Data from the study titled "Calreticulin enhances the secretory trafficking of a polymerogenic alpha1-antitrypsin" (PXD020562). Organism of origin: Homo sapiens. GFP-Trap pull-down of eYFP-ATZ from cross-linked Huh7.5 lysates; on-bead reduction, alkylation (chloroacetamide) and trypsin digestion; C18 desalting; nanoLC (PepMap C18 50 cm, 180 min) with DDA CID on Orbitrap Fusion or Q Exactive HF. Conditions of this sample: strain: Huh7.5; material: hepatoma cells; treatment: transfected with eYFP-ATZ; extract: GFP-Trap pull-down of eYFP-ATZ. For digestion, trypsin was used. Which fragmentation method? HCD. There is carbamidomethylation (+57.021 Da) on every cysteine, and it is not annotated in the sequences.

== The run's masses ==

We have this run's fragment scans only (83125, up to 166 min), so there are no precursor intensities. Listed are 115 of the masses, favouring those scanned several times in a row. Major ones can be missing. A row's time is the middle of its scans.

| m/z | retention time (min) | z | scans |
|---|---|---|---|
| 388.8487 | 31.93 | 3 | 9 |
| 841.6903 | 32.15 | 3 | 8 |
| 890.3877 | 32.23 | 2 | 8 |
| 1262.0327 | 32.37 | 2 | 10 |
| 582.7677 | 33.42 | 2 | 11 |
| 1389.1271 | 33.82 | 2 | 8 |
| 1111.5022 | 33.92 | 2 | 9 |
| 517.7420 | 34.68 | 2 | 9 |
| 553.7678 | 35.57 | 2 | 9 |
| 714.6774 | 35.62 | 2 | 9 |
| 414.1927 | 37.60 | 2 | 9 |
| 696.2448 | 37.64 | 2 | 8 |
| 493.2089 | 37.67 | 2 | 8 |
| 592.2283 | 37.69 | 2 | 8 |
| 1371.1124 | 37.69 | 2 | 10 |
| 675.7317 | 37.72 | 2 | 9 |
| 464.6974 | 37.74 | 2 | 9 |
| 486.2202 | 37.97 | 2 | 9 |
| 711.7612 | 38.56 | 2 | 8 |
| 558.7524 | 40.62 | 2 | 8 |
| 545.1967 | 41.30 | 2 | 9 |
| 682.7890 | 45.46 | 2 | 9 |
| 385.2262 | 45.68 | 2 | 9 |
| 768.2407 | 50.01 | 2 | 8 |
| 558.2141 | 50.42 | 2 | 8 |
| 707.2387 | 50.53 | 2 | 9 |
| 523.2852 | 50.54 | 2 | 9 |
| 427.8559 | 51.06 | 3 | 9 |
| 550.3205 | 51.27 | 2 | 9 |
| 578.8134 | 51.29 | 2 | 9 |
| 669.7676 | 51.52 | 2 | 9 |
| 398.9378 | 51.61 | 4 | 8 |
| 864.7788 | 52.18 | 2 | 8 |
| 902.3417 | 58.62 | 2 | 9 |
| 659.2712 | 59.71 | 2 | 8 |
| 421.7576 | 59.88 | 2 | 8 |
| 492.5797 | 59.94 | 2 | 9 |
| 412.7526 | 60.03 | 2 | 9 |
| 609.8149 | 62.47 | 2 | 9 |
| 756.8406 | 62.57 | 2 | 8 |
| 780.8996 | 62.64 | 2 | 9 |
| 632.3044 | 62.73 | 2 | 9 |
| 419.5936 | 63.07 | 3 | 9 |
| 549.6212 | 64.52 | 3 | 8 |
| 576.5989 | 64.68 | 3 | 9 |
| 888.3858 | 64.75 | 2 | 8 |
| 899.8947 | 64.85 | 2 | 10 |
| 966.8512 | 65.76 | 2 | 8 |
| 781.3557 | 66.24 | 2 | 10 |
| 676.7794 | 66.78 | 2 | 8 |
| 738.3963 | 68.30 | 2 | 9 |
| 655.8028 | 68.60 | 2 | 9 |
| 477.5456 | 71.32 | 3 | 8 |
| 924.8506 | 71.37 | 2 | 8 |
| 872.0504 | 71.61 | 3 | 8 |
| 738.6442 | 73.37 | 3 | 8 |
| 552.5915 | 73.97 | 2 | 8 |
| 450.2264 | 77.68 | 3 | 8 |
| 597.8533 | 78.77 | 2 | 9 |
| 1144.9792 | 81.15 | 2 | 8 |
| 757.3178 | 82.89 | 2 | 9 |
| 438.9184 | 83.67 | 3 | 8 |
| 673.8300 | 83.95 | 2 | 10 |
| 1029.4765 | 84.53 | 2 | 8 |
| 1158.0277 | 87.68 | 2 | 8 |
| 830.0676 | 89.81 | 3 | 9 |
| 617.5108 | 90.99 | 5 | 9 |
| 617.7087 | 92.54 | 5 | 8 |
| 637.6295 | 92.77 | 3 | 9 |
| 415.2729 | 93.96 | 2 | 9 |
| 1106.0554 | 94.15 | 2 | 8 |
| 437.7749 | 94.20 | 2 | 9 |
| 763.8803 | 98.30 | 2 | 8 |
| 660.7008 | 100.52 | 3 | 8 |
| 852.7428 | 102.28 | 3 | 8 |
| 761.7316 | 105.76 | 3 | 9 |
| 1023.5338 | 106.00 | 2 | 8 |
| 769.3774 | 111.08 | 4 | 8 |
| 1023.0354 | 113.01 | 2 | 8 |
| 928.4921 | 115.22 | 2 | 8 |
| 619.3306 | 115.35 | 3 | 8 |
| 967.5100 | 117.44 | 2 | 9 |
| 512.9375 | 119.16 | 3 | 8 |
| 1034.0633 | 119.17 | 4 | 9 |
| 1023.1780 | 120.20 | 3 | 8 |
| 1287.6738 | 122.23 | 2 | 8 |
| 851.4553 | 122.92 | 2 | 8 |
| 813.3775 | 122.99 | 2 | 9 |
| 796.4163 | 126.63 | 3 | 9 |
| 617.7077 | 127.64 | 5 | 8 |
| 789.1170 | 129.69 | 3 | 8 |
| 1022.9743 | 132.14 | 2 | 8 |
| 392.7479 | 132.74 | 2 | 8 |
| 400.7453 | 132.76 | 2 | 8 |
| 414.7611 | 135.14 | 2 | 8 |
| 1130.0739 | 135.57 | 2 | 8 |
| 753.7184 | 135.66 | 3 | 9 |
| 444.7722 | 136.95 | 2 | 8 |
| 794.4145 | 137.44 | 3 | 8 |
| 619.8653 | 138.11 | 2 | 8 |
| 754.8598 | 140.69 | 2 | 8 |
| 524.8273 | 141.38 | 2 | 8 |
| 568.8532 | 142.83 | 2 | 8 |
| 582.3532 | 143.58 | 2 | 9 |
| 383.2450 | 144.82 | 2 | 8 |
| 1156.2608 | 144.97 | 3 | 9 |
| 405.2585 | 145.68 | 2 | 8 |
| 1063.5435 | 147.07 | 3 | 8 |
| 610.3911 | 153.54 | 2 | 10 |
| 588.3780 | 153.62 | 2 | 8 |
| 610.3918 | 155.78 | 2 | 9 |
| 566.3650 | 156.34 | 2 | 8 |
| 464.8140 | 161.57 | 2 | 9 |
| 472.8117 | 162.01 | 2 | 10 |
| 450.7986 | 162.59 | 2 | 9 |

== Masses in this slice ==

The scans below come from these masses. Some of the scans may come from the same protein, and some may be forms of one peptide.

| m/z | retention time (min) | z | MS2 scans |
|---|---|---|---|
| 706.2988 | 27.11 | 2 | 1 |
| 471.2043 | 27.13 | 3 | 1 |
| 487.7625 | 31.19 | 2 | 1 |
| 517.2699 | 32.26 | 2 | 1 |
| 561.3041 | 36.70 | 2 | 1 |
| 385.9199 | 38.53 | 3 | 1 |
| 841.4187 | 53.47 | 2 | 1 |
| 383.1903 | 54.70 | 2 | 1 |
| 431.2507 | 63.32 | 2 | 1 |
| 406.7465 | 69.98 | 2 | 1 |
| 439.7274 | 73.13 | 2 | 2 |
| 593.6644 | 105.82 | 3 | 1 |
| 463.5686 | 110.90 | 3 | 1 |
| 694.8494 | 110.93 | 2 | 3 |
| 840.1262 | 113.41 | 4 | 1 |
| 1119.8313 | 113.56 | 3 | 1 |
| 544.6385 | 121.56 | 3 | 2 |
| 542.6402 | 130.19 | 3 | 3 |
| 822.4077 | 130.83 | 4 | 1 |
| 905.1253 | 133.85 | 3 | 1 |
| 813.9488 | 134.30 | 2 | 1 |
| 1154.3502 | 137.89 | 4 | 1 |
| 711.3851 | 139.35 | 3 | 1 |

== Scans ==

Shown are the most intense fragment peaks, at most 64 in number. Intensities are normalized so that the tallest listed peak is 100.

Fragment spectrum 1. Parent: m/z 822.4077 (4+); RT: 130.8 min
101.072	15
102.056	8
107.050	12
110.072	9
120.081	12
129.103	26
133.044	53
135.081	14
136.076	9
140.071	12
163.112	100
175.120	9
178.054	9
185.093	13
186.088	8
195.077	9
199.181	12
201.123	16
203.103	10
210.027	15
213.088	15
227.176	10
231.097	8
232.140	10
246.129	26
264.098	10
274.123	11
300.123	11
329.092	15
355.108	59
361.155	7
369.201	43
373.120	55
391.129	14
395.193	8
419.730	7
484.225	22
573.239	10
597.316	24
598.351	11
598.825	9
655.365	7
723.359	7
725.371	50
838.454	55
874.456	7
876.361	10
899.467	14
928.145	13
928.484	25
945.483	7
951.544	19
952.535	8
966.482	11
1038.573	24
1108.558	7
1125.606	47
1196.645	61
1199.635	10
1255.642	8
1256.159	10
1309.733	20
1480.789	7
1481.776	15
Best candidate: ETCLSGQN[Deamidated]CTDIKVEQLLASSLLQLDHGR
Est. probability: 55%
Runners-up: ETCLSGQNCTDIKVEQLLASSLLQLDHGR as its M+1 isotope [15%]; ETCLSGQNCTDIKVEQ[Deamidated]LLASSLLQLDHGR [10%]; ETCLSGQ[Deamidated]NCTDIKVEQLLASSLLQLDHGR [5%]
From: Rho GTPase-activating protein 5 (ARHGAP5, Q13017)
Explained peaks for the first candidate: 175.120 [y1 +R] | 232.140 [y2 +G] | 369.201 [y3 +H] | 484.225 [y4 +D] | 597.316 [y5 +L] | 725.371 [y6 +Q] | 838.454 [y7 +L] | 419.730 [y7^2] | 951.544 [y8 +L] | 1038.573 [y9 +S] | 1125.606 [y10 +S] | 1196.645 [y11 +A] | 598.825 [y11^2] | 1309.733 [y12 +L] | 655.365 [y12^2] | 1256.159 [y22^2] | 899.467 [y24^3 +GQ] | 928.484 [y25^3 +S] | 231.097 [b2 +ET] | 391.129 [b3 +C] | 213.088 [b2-18] | 373.120 [b3-18] | 573.239 [b5-18] | 102.056 [a1] | 203.103 [a2] | 186.088 [int(GQ)] | 199.181 [int(LL-28)] | 201.123 [int(LS)] | 227.176 [int(LL)] | 246.129 [int(CL-28)] | 274.123 [int(CL)] | 361.155 [int(CLS)] | 101.072 [imm Q] | 110.072 [imm H] | 133.044 [imm C(cam)]

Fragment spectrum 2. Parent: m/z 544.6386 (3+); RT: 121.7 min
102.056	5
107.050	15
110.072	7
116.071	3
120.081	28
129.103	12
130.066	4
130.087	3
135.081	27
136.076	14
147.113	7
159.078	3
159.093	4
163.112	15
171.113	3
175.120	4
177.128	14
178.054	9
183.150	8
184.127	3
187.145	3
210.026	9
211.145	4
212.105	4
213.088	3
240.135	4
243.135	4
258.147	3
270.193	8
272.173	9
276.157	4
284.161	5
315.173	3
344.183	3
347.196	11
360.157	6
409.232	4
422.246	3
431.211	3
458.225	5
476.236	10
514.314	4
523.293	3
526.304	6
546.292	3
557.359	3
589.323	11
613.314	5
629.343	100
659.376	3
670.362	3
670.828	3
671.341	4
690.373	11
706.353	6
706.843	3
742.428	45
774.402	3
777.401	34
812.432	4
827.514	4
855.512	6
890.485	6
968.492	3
Best candidate: RIPFDLLSTLEAEK
Est. probability: 99%
Runners-up: -
From: Rho GTPase-activating protein 5 (ARHGAP5, Q13017)
Explained peaks: 147.113 [y1 +K] | 276.157 [y2 +E] | 347.196 [y3 +A] | 476.236 [y4 +E] | 589.323 [y5 +L] | 690.373 [y6 +T] | 777.401 [y7 +S] | 890.485 [y8 +L] | 270.193 [b2 +RI] | 184.127 [b3^2 +P] | 514.314 [b4 +F] | 629.343 [b5 +D] | 315.173 [b5^2] | 742.428 [b6 +L] | 855.512 [b7 +L] | 129.103 [y1-18] | 130.087 [y1-17] | 258.147 [y2-18] | 130.066 [y2-17^2] | 458.225 [y4-18] | 175.120 [b3-18^2] | 670.362 [b12-17^2] | 827.514 [a7] | 183.150 [int(IP-28)] | 211.145 [int(IP)] | 243.135 [int(LE)] | 344.183 [int(TLE)] | 360.157 [int(PFD)] | 102.056 [imm E] | 120.081 [imm F]

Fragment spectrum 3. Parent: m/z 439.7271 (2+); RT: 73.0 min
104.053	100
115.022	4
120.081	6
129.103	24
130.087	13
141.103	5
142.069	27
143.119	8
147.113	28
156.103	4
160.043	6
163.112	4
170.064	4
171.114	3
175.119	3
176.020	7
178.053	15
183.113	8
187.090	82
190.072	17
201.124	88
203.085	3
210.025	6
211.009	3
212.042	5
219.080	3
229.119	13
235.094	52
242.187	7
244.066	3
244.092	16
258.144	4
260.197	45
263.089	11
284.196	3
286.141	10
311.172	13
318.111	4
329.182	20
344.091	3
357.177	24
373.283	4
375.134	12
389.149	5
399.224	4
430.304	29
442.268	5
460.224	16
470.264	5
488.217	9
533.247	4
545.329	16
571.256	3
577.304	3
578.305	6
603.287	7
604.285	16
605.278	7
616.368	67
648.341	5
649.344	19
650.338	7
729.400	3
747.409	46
Best candidate: GIEGMIMK
Est. probability: 55%
Runners-up: anything else [45%]
From: Phospholipase D1 (PLD1, Q13393), if the peptide is right
Explained peaks: 147.113 [y1 +K] | 171.114 [b2 +GI] | 357.177 [b4 +EG] | 488.217 [b5 +M] | 129.103 [y1-18] | 130.087 [y1-17] | 143.119 [a2] | 329.182 [a4] | 460.224 [a5] | 104.053 [imm M]

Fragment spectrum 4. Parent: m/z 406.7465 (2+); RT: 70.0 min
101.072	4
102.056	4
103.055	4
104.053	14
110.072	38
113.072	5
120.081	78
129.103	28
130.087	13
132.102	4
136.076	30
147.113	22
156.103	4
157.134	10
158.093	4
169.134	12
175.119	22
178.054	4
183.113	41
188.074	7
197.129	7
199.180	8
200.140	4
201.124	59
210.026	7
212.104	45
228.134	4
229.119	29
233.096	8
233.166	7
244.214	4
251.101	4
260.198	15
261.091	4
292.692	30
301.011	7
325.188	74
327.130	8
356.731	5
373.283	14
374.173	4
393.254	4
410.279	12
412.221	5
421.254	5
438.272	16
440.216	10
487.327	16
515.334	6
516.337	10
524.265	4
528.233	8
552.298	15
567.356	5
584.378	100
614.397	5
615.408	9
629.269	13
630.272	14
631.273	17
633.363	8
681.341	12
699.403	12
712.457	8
Best candidate: LDPNLLK
Est. probability: 99%
Runners-up: -
From: Rho GTPase-activating protein 5 (ARHGAP5, Q13017)
Explained peaks: 147.113 [y1 +K] | 260.198 [y2 +L] | 373.283 [y3 +L] | 487.327 [y4 +N] | 584.378 [y5 +P] | 292.692 [y5^2] | 699.403 [y6 +D] | 229.119 [b2 +LD] | 440.216 [b4 +PN] | 129.103 [y1-18] | 130.087 [y1-17] | 567.356 [y5-17] | 201.124 [a2] | 412.221 [a4] | 325.188 [int(PNL)] | 327.130 [int(DPN)] | 438.272 [int(PNLL)]

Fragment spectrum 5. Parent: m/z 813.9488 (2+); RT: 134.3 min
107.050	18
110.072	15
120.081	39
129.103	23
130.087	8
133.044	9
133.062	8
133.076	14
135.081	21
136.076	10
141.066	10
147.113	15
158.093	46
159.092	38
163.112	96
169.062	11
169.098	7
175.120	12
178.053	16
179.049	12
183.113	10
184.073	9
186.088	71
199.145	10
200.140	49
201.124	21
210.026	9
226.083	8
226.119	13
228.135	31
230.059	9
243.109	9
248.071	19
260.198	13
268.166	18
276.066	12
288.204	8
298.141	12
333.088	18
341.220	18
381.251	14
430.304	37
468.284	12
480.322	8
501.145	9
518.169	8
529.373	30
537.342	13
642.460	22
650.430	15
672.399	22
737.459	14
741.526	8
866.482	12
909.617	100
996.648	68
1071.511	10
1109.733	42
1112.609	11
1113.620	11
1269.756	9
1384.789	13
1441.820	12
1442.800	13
Best candidate: NAGN[Deamidated]CLSPAVIVGLLK
Est. probability: 99%
Runners-up: -
From: D-3-phosphoglycerate dehydrogenase (PHGDH, O43175)
Explained peaks: 147.113 [y1 +K] | 260.198 [y2 +L] | 430.304 [y4 +GL] | 529.373 [y5 +V] | 642.460 [y6 +I] | 741.526 [y7 +V] | 909.617 [y9 +PA] | 996.648 [y10 +S] | 1109.733 [y11 +L] | 1269.756 [y12 +C] | 1384.789 [y13 +N[Deamidated]] | 1441.820 [y14 +G] | 186.088 [b2 +NA] | 243.109 [b3 +G] | 518.169 [b5 +N[Deamidated]C] | 129.103 [y1-18] | 130.087 [y1-17] | 169.062 [b2-17] | 226.083 [b3-17] | 501.145 [b5-17] | 158.093 [a2] | 169.098 [int(PA)] | 183.113 [int(LS-18)] | 201.124 [int(LS)] | 248.071 [int(N[Deamidated]C-28)] | 268.166 [int(PAV)] | 276.066 [int(N[Deamidated]C)] | 333.088 [int(GN[Deamidated]C)] | 381.251 [int(PAVI)] | 480.322 [int(PAVIV)] | 537.342 [int(PAVIVG)] | 133.044 [imm C(cam)]

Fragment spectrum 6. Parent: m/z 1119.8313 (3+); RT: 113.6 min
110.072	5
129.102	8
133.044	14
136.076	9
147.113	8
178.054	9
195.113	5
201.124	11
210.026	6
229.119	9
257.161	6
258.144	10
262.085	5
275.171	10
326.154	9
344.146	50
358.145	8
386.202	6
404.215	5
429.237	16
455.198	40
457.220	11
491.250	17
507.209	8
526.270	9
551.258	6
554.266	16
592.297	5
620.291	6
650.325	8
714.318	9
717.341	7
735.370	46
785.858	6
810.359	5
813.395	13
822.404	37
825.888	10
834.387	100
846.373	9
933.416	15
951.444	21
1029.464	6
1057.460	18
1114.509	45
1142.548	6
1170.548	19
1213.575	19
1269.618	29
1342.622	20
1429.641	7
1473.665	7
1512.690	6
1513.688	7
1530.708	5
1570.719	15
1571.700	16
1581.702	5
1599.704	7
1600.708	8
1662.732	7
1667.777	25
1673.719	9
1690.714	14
Best candidate: IDDIYGDQHLVCTCPPMEVYESPFSEQK
Est. probability: 98%
Runners-up: -
From: Glycine dehydrogenase (decarboxylating), mitochondrial (GLDC, P23378)
Explained peaks: 147.113 [y1 +K] | 275.171 [y2 +Q] | 404.215 [y3 +E] | 491.250 [y4 +S] | 735.370 [y6 +PF] | 822.404 [y7 +S] | 951.444 [y8 +E] | 1114.509 [y9 +Y] | 1213.575 [y10 +V] | 1342.622 [y11 +E] | 1473.665 [y12 +M] | 1570.719 [y13 +P] | 785.858 [y13^2] | 1667.777 [y14 +P] | 834.387 [y14^2] | 229.119 [b2 +ID] | 344.146 [b3 +D] | 620.291 [b5 +IY] | 1057.460 [b9] | 1170.548 [b10 +L] | 1269.618 [b11 +V] | 1429.641 [b12 +C] | 1530.708 [b13 +T] | 1690.714 [b14 +C] | 129.102 [y1-18] | 257.161 [y2-18] | 258.144 [y2-17] | 386.202 [y3-18] | 1512.690 [b13-18] | 1513.688 [b13-17] | 1673.719 [b14-17] | 201.124 [a2] | 592.297 [a5] | 1029.464 [a9] | 1142.548 [a10] | 1662.732 [a14] | 195.113 [int(PP)] | 262.085 [int(CT)] | 326.154 [int(PPM)] | 358.145 [int(PME)] | 455.198 [int(PPME)] | 507.209 [int(DDIY)] | 554.266 [int(PPMEV)] | 110.072 [imm H] | 133.044 [imm C(cam)] | 136.076 [imm Y]

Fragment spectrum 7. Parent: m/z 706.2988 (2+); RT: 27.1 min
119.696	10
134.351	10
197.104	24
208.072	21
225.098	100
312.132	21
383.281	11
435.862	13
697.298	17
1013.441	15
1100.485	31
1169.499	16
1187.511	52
Best candidate: SHSSGSSSSSSSEAK
Est. probability: 60%
Runners-up: anything else [40%]
From: mRNA (2'-O-methyladenosine-N(6)-)-methyltransferase (PCIF1, Q9H4Z3), if the peptide is right
Explained peaks: 1013.441 [y11] | 1100.485 [y12 +S] | 1187.511 [y13 +S] | 225.098 [b2 +SH] | 312.132 [b3 +S] | 1169.499 [y13-18] | 197.104 [a2] | 697.298 [p-18^2]

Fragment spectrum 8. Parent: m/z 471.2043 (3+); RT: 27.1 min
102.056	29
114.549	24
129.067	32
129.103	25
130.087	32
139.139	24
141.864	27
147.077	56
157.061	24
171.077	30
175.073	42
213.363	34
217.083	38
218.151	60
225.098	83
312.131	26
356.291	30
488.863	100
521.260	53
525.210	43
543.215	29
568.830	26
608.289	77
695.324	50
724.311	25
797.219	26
Best candidate: SHSSGSSSSSSSEAK
Est. probability: 99%
Runners-up: -
From: mRNA (2'-O-methyladenosine-N(6)-)-methyltransferase (PCIF1, Q9H4Z3)
Explained peaks: 218.151 [y2 +AK] | 521.260 [y5 +SSE] | 608.289 [y6 +S] | 695.324 [y7 +S] | 225.098 [b2 +SH] | 312.131 [b3 +S] | 543.215 [b6 +SGS] | 129.103 [y1-18] | 130.087 [y1-17] | 525.210 [b6-18] | 147.077 [int(SS-28)] | 157.061 [int(SS-18)] | 175.073 [int(SS)] | 217.083 [int(SE)] | 102.056 [imm E]

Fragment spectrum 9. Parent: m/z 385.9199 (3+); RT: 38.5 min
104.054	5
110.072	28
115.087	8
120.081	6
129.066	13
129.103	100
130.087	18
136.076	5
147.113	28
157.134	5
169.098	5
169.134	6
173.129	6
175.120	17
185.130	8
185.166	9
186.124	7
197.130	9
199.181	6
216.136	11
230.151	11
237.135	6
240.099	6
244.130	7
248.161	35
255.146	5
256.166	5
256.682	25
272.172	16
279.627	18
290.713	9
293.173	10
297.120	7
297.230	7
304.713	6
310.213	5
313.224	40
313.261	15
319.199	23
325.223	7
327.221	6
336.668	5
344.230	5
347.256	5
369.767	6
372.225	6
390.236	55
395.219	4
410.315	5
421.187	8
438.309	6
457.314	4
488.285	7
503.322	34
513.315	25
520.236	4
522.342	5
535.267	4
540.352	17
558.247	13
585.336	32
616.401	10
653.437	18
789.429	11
Best candidate: SKKPVIIAATK
Est. probability: 99%
Runners-up: -
From: Rho GTPase-activating protein 5 (ARHGAP5, Q13017)
Explained peaks: 147.113 [y1 +K] | 248.161 [y2 +T] | 319.199 [y3 +A] | 390.236 [y4 +A] | 503.322 [y5 +I] | 616.401 [y6 +I] | 216.136 [b2 +SK] | 344.230 [b3 +K] | 540.352 [b5 +PV] | 653.437 [b6 +I] | 327.221 [b6^2] | 129.103 [y1-18] | 130.087 [y1-17] | 230.151 [y2-18] | 372.225 [y4-18] | 522.342 [b5-18] | 244.130 [int(AAT)] | 256.166 [int(IAA)] | 310.213 [int(PVI)] | 325.223 [int(KPV)] | 438.309 [int(KPVI)]

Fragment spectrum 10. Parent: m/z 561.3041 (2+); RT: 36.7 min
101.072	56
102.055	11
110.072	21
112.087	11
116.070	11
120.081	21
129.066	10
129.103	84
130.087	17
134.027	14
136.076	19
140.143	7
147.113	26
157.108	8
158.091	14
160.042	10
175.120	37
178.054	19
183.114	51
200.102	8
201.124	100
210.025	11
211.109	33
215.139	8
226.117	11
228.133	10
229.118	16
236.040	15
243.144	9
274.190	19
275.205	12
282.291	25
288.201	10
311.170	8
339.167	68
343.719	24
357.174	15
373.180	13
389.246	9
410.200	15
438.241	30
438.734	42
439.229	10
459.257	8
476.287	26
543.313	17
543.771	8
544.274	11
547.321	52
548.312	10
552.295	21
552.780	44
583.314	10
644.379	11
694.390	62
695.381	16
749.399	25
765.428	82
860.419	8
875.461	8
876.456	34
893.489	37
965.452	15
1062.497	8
Best candidate: EVQAFASNKK
Est. probability: 90%
Runners-up: -
From: Rho GTPase-activating protein 5 (ARHGAP5, Q13017)
Explained peaks: 147.113 [y1 +K] | 275.205 [y2 +K] | 389.246 [y3 +N] | 476.287 [y4 +S] | 547.321 [y5 +A] | 694.390 [y6 +F] | 765.428 [y7 +A] | 893.489 [y8 +Q] | 229.118 [b2 +EV] | 357.174 [b3 +Q] | 129.103 [y1-18] | 130.087 [y1-17] | 459.257 [y4-17] | 875.461 [y8-18] | 876.456 [y8-17] | 438.241 [y8-18^2] | 438.734 [y8-17^2] | 211.109 [b2-18] | 339.167 [b3-18] | 410.200 [b4-18] | 102.055 [a1] | 201.124 [a2] | 552.295 [p-18^2] | 552.780 [p-17^2] | 200.102 [int(QA)] | 228.133 [int(VQ)] | 243.144 [int(NK)] | 101.072 [imm Q] | 120.081 [imm F]

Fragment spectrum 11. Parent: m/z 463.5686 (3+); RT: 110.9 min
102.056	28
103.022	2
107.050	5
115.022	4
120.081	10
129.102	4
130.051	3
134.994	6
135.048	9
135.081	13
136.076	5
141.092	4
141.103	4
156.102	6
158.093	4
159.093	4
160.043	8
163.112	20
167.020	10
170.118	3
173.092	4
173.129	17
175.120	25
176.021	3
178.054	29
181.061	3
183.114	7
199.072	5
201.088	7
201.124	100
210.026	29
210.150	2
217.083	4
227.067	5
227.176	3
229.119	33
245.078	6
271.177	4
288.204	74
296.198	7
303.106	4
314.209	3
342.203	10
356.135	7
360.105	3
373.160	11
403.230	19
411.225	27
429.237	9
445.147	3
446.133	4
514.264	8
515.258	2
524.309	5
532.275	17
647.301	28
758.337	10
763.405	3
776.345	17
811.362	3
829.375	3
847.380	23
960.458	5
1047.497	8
Best candidate: DIISIAEDEDLR
Est. probability: 99%
Runners-up: -
From: X-ray repair cross-complementing protein 6 (XRCC6, P12956)
Explained peaks: 175.120 [y1 +R] | 288.204 [y2 +L] | 403.230 [y3 +D] | 532.275 [y4 +E] | 647.301 [y5 +D] | 776.345 [y6 +E] | 847.380 [y7 +A] | 960.458 [y8 +I] | 1047.497 [y9 +S] | 229.119 [b2 +DI] | 342.203 [b3 +I] | 429.237 [b4 +S] | 158.093 [y1-17] | 271.177 [y2-17] | 514.264 [y4-18] | 758.337 [y6-18] | 829.375 [y7-18] | 411.225 [b4-18] | 524.309 [b5-18] | 201.124 [a2] | 314.209 [a3] | 173.092 [int(AE-28)] | 201.088 [int(AE)] | 217.083 [int(ED-28)] | 227.067 [int(ED-18)] | 227.176 [int(II)] | 245.078 [int(ED)] | 360.105 [int(DED)] | 102.056 [imm E]

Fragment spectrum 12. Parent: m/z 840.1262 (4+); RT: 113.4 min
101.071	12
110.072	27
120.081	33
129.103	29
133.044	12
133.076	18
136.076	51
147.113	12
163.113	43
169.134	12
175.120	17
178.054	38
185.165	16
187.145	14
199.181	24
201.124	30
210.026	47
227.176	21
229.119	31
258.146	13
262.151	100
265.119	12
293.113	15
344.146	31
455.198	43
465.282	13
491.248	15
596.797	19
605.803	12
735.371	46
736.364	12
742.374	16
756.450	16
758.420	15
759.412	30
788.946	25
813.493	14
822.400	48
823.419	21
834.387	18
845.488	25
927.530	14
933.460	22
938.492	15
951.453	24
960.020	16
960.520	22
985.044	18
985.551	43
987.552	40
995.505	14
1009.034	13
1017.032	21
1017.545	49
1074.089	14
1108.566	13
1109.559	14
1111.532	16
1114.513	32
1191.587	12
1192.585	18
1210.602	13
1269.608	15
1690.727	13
Same neutral mass as scan 6, at another charge and at about the same time. Recurring here: that scan's b14, y1, y4, y6, y7, y8, y9 and y14^2.
Best candidate: IDDIYGDQHLVCTCPPMEVYESPFSEQK
Est. probability: 90%
Runners-up: -
From: Glycine dehydrogenase (decarboxylating), mitochondrial (GLDC, P23378)
Explained peaks: 147.113 [y1 +K] | 491.248 [y4 +SEQ] | 735.371 [y6 +PF] | 822.400 [y7 +S] | 951.453 [y8 +E] | 1114.513 [y9 +Y] | 834.387 [y14^2] | 229.119 [b2 +ID] | 344.146 [b3 +D] | 1269.608 [b11] | 1690.727 [b14 +CTC] | 129.103 [y1-18] | 258.146 [y2-17] | 201.124 [a2] | 455.198 [int(PPME)] | 101.071 [imm Q] | 110.072 [imm H] | 120.081 [imm F] | 133.044 [imm C(cam)] | 136.076 [imm Y]

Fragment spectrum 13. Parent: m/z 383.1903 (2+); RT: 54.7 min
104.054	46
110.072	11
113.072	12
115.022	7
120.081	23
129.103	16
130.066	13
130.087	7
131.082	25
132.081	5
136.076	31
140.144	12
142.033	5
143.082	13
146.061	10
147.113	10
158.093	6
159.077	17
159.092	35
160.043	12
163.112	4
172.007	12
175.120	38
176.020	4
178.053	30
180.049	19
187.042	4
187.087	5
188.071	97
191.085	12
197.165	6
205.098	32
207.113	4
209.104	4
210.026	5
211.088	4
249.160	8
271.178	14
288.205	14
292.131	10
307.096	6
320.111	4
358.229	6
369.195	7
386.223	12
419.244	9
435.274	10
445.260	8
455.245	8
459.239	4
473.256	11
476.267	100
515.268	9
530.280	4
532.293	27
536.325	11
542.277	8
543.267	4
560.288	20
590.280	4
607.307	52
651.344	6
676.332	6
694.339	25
Best candidate: ASMGMLR
Est. probability: 99%
Runners-up: -
From: Rho GTPase-activating protein 5 (ARHGAP5, Q13017)
Explained peaks: 175.120 [y1 +R] | 288.205 [y2 +L] | 419.244 [y3 +M] | 476.267 [y4 +G] | 607.307 [y5 +M] | 694.339 [y6 +S] | 159.077 [b2 +AS] | 158.093 [y1-17] | 271.178 [y2-17] | 459.239 [y4-17] | 590.280 [y5-17] | 676.332 [y6-18] | 131.082 [a2] | 320.111 [int(MGM)] | 104.054 [imm M]

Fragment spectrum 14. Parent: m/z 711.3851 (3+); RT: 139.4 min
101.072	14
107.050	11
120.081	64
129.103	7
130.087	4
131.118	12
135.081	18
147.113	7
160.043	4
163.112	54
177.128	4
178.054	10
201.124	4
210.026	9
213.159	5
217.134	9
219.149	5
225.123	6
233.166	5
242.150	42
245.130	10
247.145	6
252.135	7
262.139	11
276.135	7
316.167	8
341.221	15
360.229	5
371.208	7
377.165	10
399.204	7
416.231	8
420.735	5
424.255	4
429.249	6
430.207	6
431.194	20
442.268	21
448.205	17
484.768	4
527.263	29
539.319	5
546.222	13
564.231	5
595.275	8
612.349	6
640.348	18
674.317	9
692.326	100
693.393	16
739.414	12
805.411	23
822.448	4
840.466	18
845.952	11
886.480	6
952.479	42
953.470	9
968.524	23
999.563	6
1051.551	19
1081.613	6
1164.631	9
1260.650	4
Best candidate: IQVTPPGFQLVFLPFADDK
Est. probability: 99%
Runners-up: -
From: X-ray repair cross-complementing protein 6 (XRCC6, P12956)
Explained peaks: 147.113 [y1 +K] | 262.139 [y2 +D] | 377.165 [y3 +D] | 448.205 [y4 +A] | 595.275 [y5 +F] | 692.326 [y6 +P] | 805.411 [y7 +L] | 952.479 [y8 +F] | 1051.551 [y9 +V] | 1164.631 [y10 +L] | 845.952 [y15^2] | 242.150 [b2 +IQ] | 341.221 [b3 +V] | 442.268 [b4 +T] | 539.319 [b5 +P] | 693.393 [b7 +PG] | 840.466 [b8 +F] | 968.524 [b9 +Q] | 1081.613 [b10 +L] | 129.103 [y1-18] | 130.087 [y1-17] | 674.317 [y6-18] | 225.123 [b2-17] | 424.255 [b4-18] | 822.448 [b8-18] | 201.124 [int(VT)] | 213.159 [int(LV)] | 217.134 [int(PF-28)] | 219.149 [int(VF-28)] | 245.130 [int(PF)] | 247.145 [int(VF)] | 252.135 [int(PPG)] | 276.135 [int(FQ)] | 316.167 [int(PFA)] | 360.229 [int(LVF)] | 399.204 [int(PPGF)] | 429.249 [int(LPFA)] | 430.207 [int(PGFQ)] | 431.194 [int(PFAD)] | 527.263 [int(PPGFQ)] | 546.222 [int(PFADD)] | 640.348 [int(PPGFQL)] | 101.072 [imm Q] | 120.081 [imm F]

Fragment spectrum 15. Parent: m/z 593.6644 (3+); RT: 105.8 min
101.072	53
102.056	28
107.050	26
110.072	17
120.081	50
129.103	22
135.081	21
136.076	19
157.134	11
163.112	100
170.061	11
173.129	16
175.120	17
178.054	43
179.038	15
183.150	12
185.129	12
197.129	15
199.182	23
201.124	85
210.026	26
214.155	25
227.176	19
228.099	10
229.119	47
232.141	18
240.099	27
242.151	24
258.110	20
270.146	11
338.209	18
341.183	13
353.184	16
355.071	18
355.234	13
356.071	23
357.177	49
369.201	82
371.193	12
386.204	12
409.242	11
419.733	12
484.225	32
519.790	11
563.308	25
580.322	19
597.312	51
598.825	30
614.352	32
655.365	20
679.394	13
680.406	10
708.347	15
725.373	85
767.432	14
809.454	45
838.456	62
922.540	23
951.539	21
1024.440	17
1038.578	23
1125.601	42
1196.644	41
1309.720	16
Best candidate: VEQLLASSLLQLDHGR
Est. probability: 99%
Runners-up: -
From: Rho GTPase-activating protein 5 (ARHGAP5, Q13017)
Explained peaks: 175.120 [y1 +R] | 232.141 [y2 +G] | 369.201 [y3 +H] | 484.225 [y4 +D] | 597.312 [y5 +L] | 725.373 [y6 +Q] | 838.456 [y7 +L] | 419.733 [y7^2] | 951.539 [y8 +L] | 1038.578 [y9 +S] | 519.790 [y9^2] | 1125.601 [y10 +S] | 563.308 [y10^2] | 1196.644 [y11 +A] | 598.825 [y11^2] | 1309.720 [y12 +L] | 655.365 [y12^2] | 229.119 [b2 +VE] | 357.177 [b3 +Q] | 708.347 [y6-17] | 767.432 [y14-17^2] | 201.124 [a2] | 157.134 [int(LA-28)] | 185.129 [int(LA)] | 199.182 [int(LL-28)] | 214.155 [int(QL-28)] | 227.176 [int(LL)] | 240.099 [int(EQ-18)] | 242.151 [int(QL)] | 258.110 [int(EQ)] | 353.184 [int(EQL-18)] | 355.234 [int(QLL)] | 371.193 [int(EQL)] | 101.072 [imm Q] | 102.056 [imm E] | 110.072 [imm H]

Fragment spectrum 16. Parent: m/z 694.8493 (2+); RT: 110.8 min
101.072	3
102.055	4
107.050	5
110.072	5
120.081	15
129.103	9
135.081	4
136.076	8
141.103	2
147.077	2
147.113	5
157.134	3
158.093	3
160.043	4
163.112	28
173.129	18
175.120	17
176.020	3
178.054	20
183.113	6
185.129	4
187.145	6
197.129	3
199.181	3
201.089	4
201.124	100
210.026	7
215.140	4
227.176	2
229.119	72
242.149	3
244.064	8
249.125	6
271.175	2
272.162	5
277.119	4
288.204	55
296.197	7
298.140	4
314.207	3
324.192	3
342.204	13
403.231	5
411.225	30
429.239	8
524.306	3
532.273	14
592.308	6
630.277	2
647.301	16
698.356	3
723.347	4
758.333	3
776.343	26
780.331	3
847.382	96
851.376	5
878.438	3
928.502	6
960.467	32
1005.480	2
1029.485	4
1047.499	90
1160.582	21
Same neutral mass as scan 11, in a different charge state and at about the same time. Recurring here: scan 11's y2, y3, y4, y5, y6, y7, y8 and y9.
Best candidate: DIISIAEDEDLR
Est. probability: 99%
Runners-up: -
From: X-ray repair cross-complementing protein 6 (XRCC6, P12956)
Explained peaks: 175.120 [y1 +R] | 288.204 [y2 +L] | 403.231 [y3 +D] | 532.273 [y4 +E] | 647.301 [y5 +D] | 776.343 [y6 +E] | 847.382 [y7 +A] | 960.467 [y8 +I] | 1047.499 [y9 +S] | 1160.582 [y10 +I] | 229.119 [b2 +DI] | 342.204 [b3 +I] | 429.239 [b4 +S] | 158.093 [y1-17] | 271.175 [y2-17] | 630.277 [y5-17] | 758.333 [y6-18] | 1029.485 [y9-18] | 324.192 [b3-18] | 411.225 [b4-18] | 524.306 [b5-18] | 201.124 [a2] | 314.207 [a3] | 157.134 [int(IA-28)] | 185.129 [int(IA)] | 199.181 [int(II-28)] | 201.089 [int(AE)] | 227.176 [int(II)] | 272.162 [int(SIA)] | 102.055 [imm E]

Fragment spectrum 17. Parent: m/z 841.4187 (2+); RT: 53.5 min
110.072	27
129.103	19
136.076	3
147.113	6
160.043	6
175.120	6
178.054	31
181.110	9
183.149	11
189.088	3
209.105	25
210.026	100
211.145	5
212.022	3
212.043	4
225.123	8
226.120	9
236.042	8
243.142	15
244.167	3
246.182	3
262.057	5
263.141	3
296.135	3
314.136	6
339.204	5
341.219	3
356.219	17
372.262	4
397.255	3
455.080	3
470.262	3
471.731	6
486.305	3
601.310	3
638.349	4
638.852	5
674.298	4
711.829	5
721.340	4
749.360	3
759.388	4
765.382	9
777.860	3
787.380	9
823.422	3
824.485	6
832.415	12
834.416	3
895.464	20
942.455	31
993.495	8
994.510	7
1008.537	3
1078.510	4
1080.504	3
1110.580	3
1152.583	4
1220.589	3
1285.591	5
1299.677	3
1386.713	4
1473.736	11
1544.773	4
Best candidate: HASSGSFLPSANEHLK
Est. probability: 99%
Runners-up: -
From: Glutaredoxin-3 (GLRX3, O76003)
Explained peaks: 147.113 [y1 +K] | 397.255 [y3 +HL] | 895.464 [y8] | 1008.537 [y9 +L] | 1299.677 [y12 +GSF] | 1386.713 [y13 +S] | 1473.736 [y14 +S] | 1544.773 [y15 +A] | 209.105 [b2 +HA] | 296.135 [b3 +S] | 674.298 [b7] | 787.380 [b8 +L] | 1285.591 [b13] | 711.829 [b14^2 +H] | 129.103 [y1-18] | 181.110 [a2] | 832.415 [p-18^2] | 110.072 [imm H]

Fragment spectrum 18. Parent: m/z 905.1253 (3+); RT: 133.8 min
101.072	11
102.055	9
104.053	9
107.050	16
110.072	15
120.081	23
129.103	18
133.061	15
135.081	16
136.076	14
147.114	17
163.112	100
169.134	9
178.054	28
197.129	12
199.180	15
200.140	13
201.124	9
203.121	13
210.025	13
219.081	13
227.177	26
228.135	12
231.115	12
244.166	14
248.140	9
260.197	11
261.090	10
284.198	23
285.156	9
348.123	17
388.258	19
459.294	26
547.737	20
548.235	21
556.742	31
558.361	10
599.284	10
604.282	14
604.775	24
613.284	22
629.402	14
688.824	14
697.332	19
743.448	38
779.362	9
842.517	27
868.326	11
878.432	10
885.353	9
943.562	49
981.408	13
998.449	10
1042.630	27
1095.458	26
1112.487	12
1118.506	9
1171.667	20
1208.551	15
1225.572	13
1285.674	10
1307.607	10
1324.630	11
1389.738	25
Best candidate: QFDQDHNINLVSMEVTVNAVAGALK
Est. probability: 99%
Runners-up: -
From: Rho GTPase-activating protein 5 (ARHGAP5, Q13017)
Explained peaks: 147.114 [y1 +K] | 260.197 [y2 +L] | 388.258 [y4 +GA] | 459.294 [y5 +A] | 558.361 [y6 +V] | 629.402 [y7 +A] | 743.448 [y8 +N] | 842.517 [y9 +V] | 943.562 [y10 +T] | 1042.630 [y11 +V] | 1171.667 [y12 +E] | 1389.738 [y14 +SM] | 885.353 [b7] | 998.449 [b8 +I] | 1112.487 [b9 +N] | 556.742 [b9^2] | 1225.572 [b10 +L] | 613.284 [b10^2] | 1324.630 [b11 +V] | 129.103 [y1-18] | 1285.674 [y13-17] | 868.326 [b7-17] | 981.408 [b8-17] | 1095.458 [b9-17] | 547.737 [b9-18^2] | 548.235 [b9-17^2] | 1208.551 [b10-17] | 604.282 [b10-18^2] | 604.775 [b10-17^2] | 1307.607 [b11-17] | 697.332 [b12-18^2] | 101.072 [a1] | 248.140 [a2] | 200.140 [int(NI-28)] | 201.124 [int(VT)] | 219.081 [int(SM)] | 228.135 [int(NI)] | 261.090 [int(ME)] | 285.156 [int(VNA)] | 348.123 [int(SME)] | 102.055 [imm E] | 104.053 [imm M] | 110.072 [imm H] | 120.081 [imm F]

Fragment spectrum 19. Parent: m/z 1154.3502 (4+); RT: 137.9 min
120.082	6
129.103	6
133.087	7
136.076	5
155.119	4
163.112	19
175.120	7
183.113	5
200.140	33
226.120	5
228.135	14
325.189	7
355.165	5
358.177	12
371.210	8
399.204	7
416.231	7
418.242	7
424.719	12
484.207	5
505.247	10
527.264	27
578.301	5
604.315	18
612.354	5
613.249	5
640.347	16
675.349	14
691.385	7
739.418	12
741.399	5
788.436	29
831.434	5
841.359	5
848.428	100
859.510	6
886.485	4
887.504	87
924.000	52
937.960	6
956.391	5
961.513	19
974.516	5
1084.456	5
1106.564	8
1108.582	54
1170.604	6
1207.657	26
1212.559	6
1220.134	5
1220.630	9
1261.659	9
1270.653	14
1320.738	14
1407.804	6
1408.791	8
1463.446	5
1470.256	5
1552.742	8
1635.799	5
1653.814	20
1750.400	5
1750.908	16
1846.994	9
Best candidate: NIPPYFVALVPQEEELDDQKIQVTPPGFQLVFLPFADDKR as its M+1 isotope
Est. probability: 45%
Runners-up: NIPPYFVALVPQEEELDDQKIQ[Deamidated]VTPPGFQLVFLPFADDKR [15%]; NIPPYFVALVPQ[Deamidated]EEELDDQKIQVTPPGFQLVFLPFADDKR [15%]; NIPPYFVALVPQEEELDDQ[Deamidated]KIQVTPPGFQLVFLPFADDKR [10%]; anything else [15%]
From: X-ray repair cross-complementing protein 6 (XRCC6, P12956)
Explained peaks for the first candidate: 175.120 [y1 +R] | 418.242 [y3 +DK] | 848.428 [y7] | 424.719 [y7^2] | 961.513 [y8 +L] | 1108.582 [y9 +F] | 1207.657 [y10 +V] | 1320.738 [y11 +L] | 1846.994 [y16] | 924.000 [y16^2] | 974.516 [y17^2 +T] | 1750.400 [y30^2] | 1261.659 [y33^3 +ALV] | 228.135 [b2 +NI] | 325.189 [b3 +P] | 1220.134 [b21^2] | 200.140 [a2] | 226.120 [int(PQ)] | 355.165 [int(PQE)] | 358.177 [int(PPY)] | 399.204 [int(PPGF)] | 484.207 [int(PQEE)] | 505.247 [int(PPYF)] | 527.264 [int(PPGFQ)] | 578.301 [int(PYFVA)] | 604.315 [int(PPYFV)] | 613.249 [int(PQEEE)] | 640.347 [int(PPGFQL)] | 675.349 [int(PPYFVA)] | 691.385 [int(PYFVAL)] | 120.082 [imm F] | 136.076 [imm Y] | 1220.630 [b21^2+i] | 1750.908 [y30^2+i]

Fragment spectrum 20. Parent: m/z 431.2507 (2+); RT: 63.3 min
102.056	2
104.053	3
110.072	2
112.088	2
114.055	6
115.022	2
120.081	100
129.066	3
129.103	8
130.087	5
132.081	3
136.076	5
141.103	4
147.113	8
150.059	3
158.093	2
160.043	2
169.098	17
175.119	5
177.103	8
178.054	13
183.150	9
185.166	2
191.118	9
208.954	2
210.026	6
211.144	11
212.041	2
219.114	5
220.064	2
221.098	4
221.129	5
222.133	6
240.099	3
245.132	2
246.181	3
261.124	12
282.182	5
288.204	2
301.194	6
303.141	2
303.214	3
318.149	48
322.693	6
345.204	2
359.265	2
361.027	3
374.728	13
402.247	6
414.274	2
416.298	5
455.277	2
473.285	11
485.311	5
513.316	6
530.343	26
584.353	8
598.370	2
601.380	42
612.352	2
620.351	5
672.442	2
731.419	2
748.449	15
Best candidate: [Acetyl]-AFANLRK
Est. probability: 99%
Runners-up: -
From: D-3-phosphoglycerate dehydrogenase (PHGDH, O43175)
Explained peaks: 147.113 [y1 +K] | 303.214 [y2 +R] | 416.298 [y3 +L] | 530.343 [y4 +N] | 601.380 [y5 +A] | 301.194 [y5^2] | 748.449 [y6 +F] | 374.728 [y6^2] | 114.055 [b1 +[Acetyl]-A] | 261.124 [b2 +F] | 129.103 [y1-18] | 130.087 [y1-17] | 513.316 [y4-17] | 584.353 [y5-17] | 731.419 [y6-17] | 191.118 [int(FA-28)] | 219.114 [int(FA)] | 455.277 [int(ANLR)] | 112.088 [imm R-17] | 120.081 [imm F]

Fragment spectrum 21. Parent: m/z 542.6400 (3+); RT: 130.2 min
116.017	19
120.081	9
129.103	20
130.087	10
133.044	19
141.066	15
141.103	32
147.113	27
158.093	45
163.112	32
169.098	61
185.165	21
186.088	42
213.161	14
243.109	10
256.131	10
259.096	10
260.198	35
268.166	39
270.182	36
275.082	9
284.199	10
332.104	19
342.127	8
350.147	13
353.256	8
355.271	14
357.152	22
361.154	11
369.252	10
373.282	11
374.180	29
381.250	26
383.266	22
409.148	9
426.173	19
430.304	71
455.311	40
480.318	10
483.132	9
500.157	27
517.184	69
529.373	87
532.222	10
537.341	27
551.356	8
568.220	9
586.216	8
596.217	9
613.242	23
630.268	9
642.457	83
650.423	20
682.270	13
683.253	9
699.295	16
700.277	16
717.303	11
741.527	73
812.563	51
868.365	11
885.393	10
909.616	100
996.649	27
Against scan 5, this peptide measures about 0.98 Da lighter. Recurring here: scan 5's y1, y2, y4, y5, y6, y7, y9 and y10. Moved by the same mass: scan 5's b5 to 517.184.
Best candidate: NAGNCLSPAVIVGLLK
Est. probability: 99%
Runners-up: -
From: D-3-phosphoglycerate dehydrogenase (PHGDH, O43175)
Explained peaks: 147.113 [y1 +K] | 260.198 [y2 +L] | 373.282 [y3 +L] | 430.304 [y4 +G] | 529.373 [y5 +V] | 642.457 [y6 +I] | 741.527 [y7 +V] | 812.563 [y8 +A] | 909.616 [y9 +P] | 455.311 [y9^2] | 996.649 [y10 +S] | 186.088 [b2 +NA] | 243.109 [b3 +G] | 357.152 [b4 +N] | 517.184 [b5 +C] | 630.268 [b6 +L] | 717.303 [b7 +S] | 885.393 [b9 +PA] | 129.103 [y1-18] | 130.087 [y1-17] | 355.271 [y3-18] | 500.157 [b5-17] | 613.242 [b6-17] | 699.295 [b7-18] | 700.277 [b7-17] | 868.365 [b9-17] | 158.093 [a2] | 141.103 [int(PA-28)] | 169.098 [int(PA)] | 185.165 [int(VI-28)] | 213.161 [int(VI)] | 256.131 [int(SPA)] | 268.166 [int(PAV)] | 270.182 [int(IVG)] | 275.082 [int(NC)] | 284.199 [int(AVI)] | 332.104 [int(GNC)] | 361.154 [int(CLS)] | 369.252 [int(VIVG)] | 381.250 [int(PAVI)] | 383.266 [int(AVIV)] | 480.318 [int(PAVIV)] | 537.341 [int(PAVIVG)] | 133.044 [imm C(cam)]

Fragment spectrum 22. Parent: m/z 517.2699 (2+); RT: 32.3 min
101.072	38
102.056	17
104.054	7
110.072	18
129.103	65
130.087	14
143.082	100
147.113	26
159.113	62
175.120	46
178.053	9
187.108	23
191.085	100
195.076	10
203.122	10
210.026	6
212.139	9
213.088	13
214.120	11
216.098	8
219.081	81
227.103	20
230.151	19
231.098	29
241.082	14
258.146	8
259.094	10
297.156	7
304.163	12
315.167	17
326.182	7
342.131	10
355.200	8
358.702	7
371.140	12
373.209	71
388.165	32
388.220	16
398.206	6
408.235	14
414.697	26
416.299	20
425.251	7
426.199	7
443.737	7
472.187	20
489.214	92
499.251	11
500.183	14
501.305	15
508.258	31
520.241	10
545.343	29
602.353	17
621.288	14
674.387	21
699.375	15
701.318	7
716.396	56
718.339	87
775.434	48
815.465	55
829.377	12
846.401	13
Best candidate: SMVNTKPEK
Est. probability: 99%
Runners-up: -
From: Hsp90 co-chaperone Cdc37 (CDC37, Q16543)
Explained peaks: 147.113 [y1 +K] | 373.209 [y3 +PE] | 501.305 [y4 +K] | 602.353 [y5 +T] | 716.396 [y6 +N] | 358.702 [y6^2] | 815.465 [y7 +V] | 408.235 [y7^2] | 219.081 [b2 +SM] | 129.103 [y1-18] | 130.087 [y1-17] | 258.146 [y2-18] | 355.200 [y3-18] | 699.375 [y6-17] | 191.085 [a2] | 102.056 [imm E] | 104.054 [imm M]
Another precursor seems to contribute: SVQPTSEER/2 at m/z 516.75, with 175.120 [y1] | 187.108 [b2] | 304.163 [y2] | 315.167 [b3] | 520.241 [y4] | 621.288 [y5] | 718.339 [y6] | 846.401 [y7]

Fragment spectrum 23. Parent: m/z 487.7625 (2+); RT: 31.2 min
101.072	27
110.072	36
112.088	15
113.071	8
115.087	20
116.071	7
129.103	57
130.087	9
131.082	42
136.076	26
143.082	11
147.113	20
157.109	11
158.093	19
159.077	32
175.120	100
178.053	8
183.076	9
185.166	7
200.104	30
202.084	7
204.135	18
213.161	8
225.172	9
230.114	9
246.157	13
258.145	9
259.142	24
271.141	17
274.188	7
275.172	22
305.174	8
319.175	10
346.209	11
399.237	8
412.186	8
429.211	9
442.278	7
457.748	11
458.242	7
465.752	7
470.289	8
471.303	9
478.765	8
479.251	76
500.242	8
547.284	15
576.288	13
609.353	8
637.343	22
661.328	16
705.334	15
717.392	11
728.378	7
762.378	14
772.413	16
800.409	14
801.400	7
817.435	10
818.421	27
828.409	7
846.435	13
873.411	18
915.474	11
Best candidate: RLETHYR
Est. probability: 95%
Runners-up: -
From: Glycine dehydrogenase (decarboxylating), mitochondrial (GLDC, P23378)
Explained peaks: 175.120 [y1 +R] | 576.288 [y4 +THY] | 705.334 [y5 +E] | 818.421 [y6 +L] | 399.237 [b3 +RLE] | 637.343 [b5 +TH] | 319.175 [b5^2] | 800.409 [b6 +Y] | 157.109 [y1-18] | 158.093 [y1-17] | 801.400 [y6-17] | 609.353 [a5] | 772.413 [a6] | 479.251 [p-17^2] | 110.072 [imm H] | 112.088 [imm R-17] | 136.076 [imm Y]

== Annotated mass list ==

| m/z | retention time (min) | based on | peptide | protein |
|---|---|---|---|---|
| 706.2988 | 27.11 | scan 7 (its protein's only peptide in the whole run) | SHSSGSSSSSSSEAK (uncertain) | PCIF1, if the peptide is right (rests on one peptide) |
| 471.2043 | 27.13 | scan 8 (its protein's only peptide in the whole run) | SHSSGSSSSSSSEAK | PCIF1 (rests on one peptide) |
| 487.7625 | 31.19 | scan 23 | RLETHYR | GLDC |
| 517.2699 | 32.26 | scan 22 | SMVNTKPEK | CDC37 |
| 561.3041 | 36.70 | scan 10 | EVQAFASNKK | ARHGAP5 |
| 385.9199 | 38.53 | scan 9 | SKKPVIIAATK | ARHGAP5 |
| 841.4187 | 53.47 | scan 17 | HASSGSFLPSANEHLK | GLRX3 |
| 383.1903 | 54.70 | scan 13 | ASMGMLR | ARHGAP5 |
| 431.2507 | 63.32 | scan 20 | [Acetyl]-AFANLRK | PHGDH |
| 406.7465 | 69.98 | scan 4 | LDPNLLK | ARHGAP5 |
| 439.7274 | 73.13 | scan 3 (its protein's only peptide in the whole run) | GIEGMIMK (uncertain) | PLD1, if the peptide is right (rests on one peptide) |
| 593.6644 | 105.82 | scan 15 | VEQLLASSLLQLDHGR | ARHGAP5 |
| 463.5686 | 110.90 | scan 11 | DIISIAEDEDLR | XRCC6 |
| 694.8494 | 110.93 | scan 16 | DIISIAEDEDLR | XRCC6 |
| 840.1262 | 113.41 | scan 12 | IDDIYGDQHLVCTCPPMEVYESPFSEQK | GLDC |
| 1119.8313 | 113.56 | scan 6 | IDDIYGDQHLVCTCPPMEVYESPFSEQK | GLDC |
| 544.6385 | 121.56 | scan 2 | RIPFDLLSTLEAEK | ARHGAP5 |
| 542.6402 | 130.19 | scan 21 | NAGNCLSPAVIVGLLK | PHGDH |
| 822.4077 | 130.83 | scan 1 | ETCLSGQN[Deamidated]CTDIKVEQLLASSLLQLDHGR (modification uncertain) | ARHGAP5 |
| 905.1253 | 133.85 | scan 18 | QFDQDHNINLVSMEVTVNAVAGALK | ARHGAP5 |
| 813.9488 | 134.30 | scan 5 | NAGN[Deamidated]CLSPAVIVGLLK | PHGDH |
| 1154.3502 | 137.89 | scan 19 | NIPPYFVALVPQEEELDDQKIQVTPPGFQLVFLPFADDKR as its M+1 isotope (modification uncertain) | XRCC6 |
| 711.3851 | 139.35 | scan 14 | IQVTPPGFQLVFLPFADDK | XRCC6 |

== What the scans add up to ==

- Scans 1, 2, 4, 9, 10, 13, 15 and 18: 8 peptides of Rho GTPase-activating protein 5 (ARHGAP5, Q13017). These scans cover residues 190-200, 211-220, 399-412, 555-583, 861-867, 1054-1060 and 1311-1335 of its 1502 residues.
- Scans 5, 20 and 21: 2 peptides of D-3-phosphoglycerate dehydrogenase (PHGDH, O43175). These scans cover residues 2-8 and 365-380 of its 533 residues.
- Scans 6, 12 and 23: 2 peptides of Glycine dehydrogenase (decarboxylating), mitochondrial (GLDC, P23378). These scans cover residues 843-849 and 989-1016 of its 1020 residues.
- Scans 11, 14, 16 and 19: 3 peptides of X-ray repair cross-complementing protein 6 (XRCC6, P12956). These scans cover residues 219-230 and 405-444 of its 609 residues.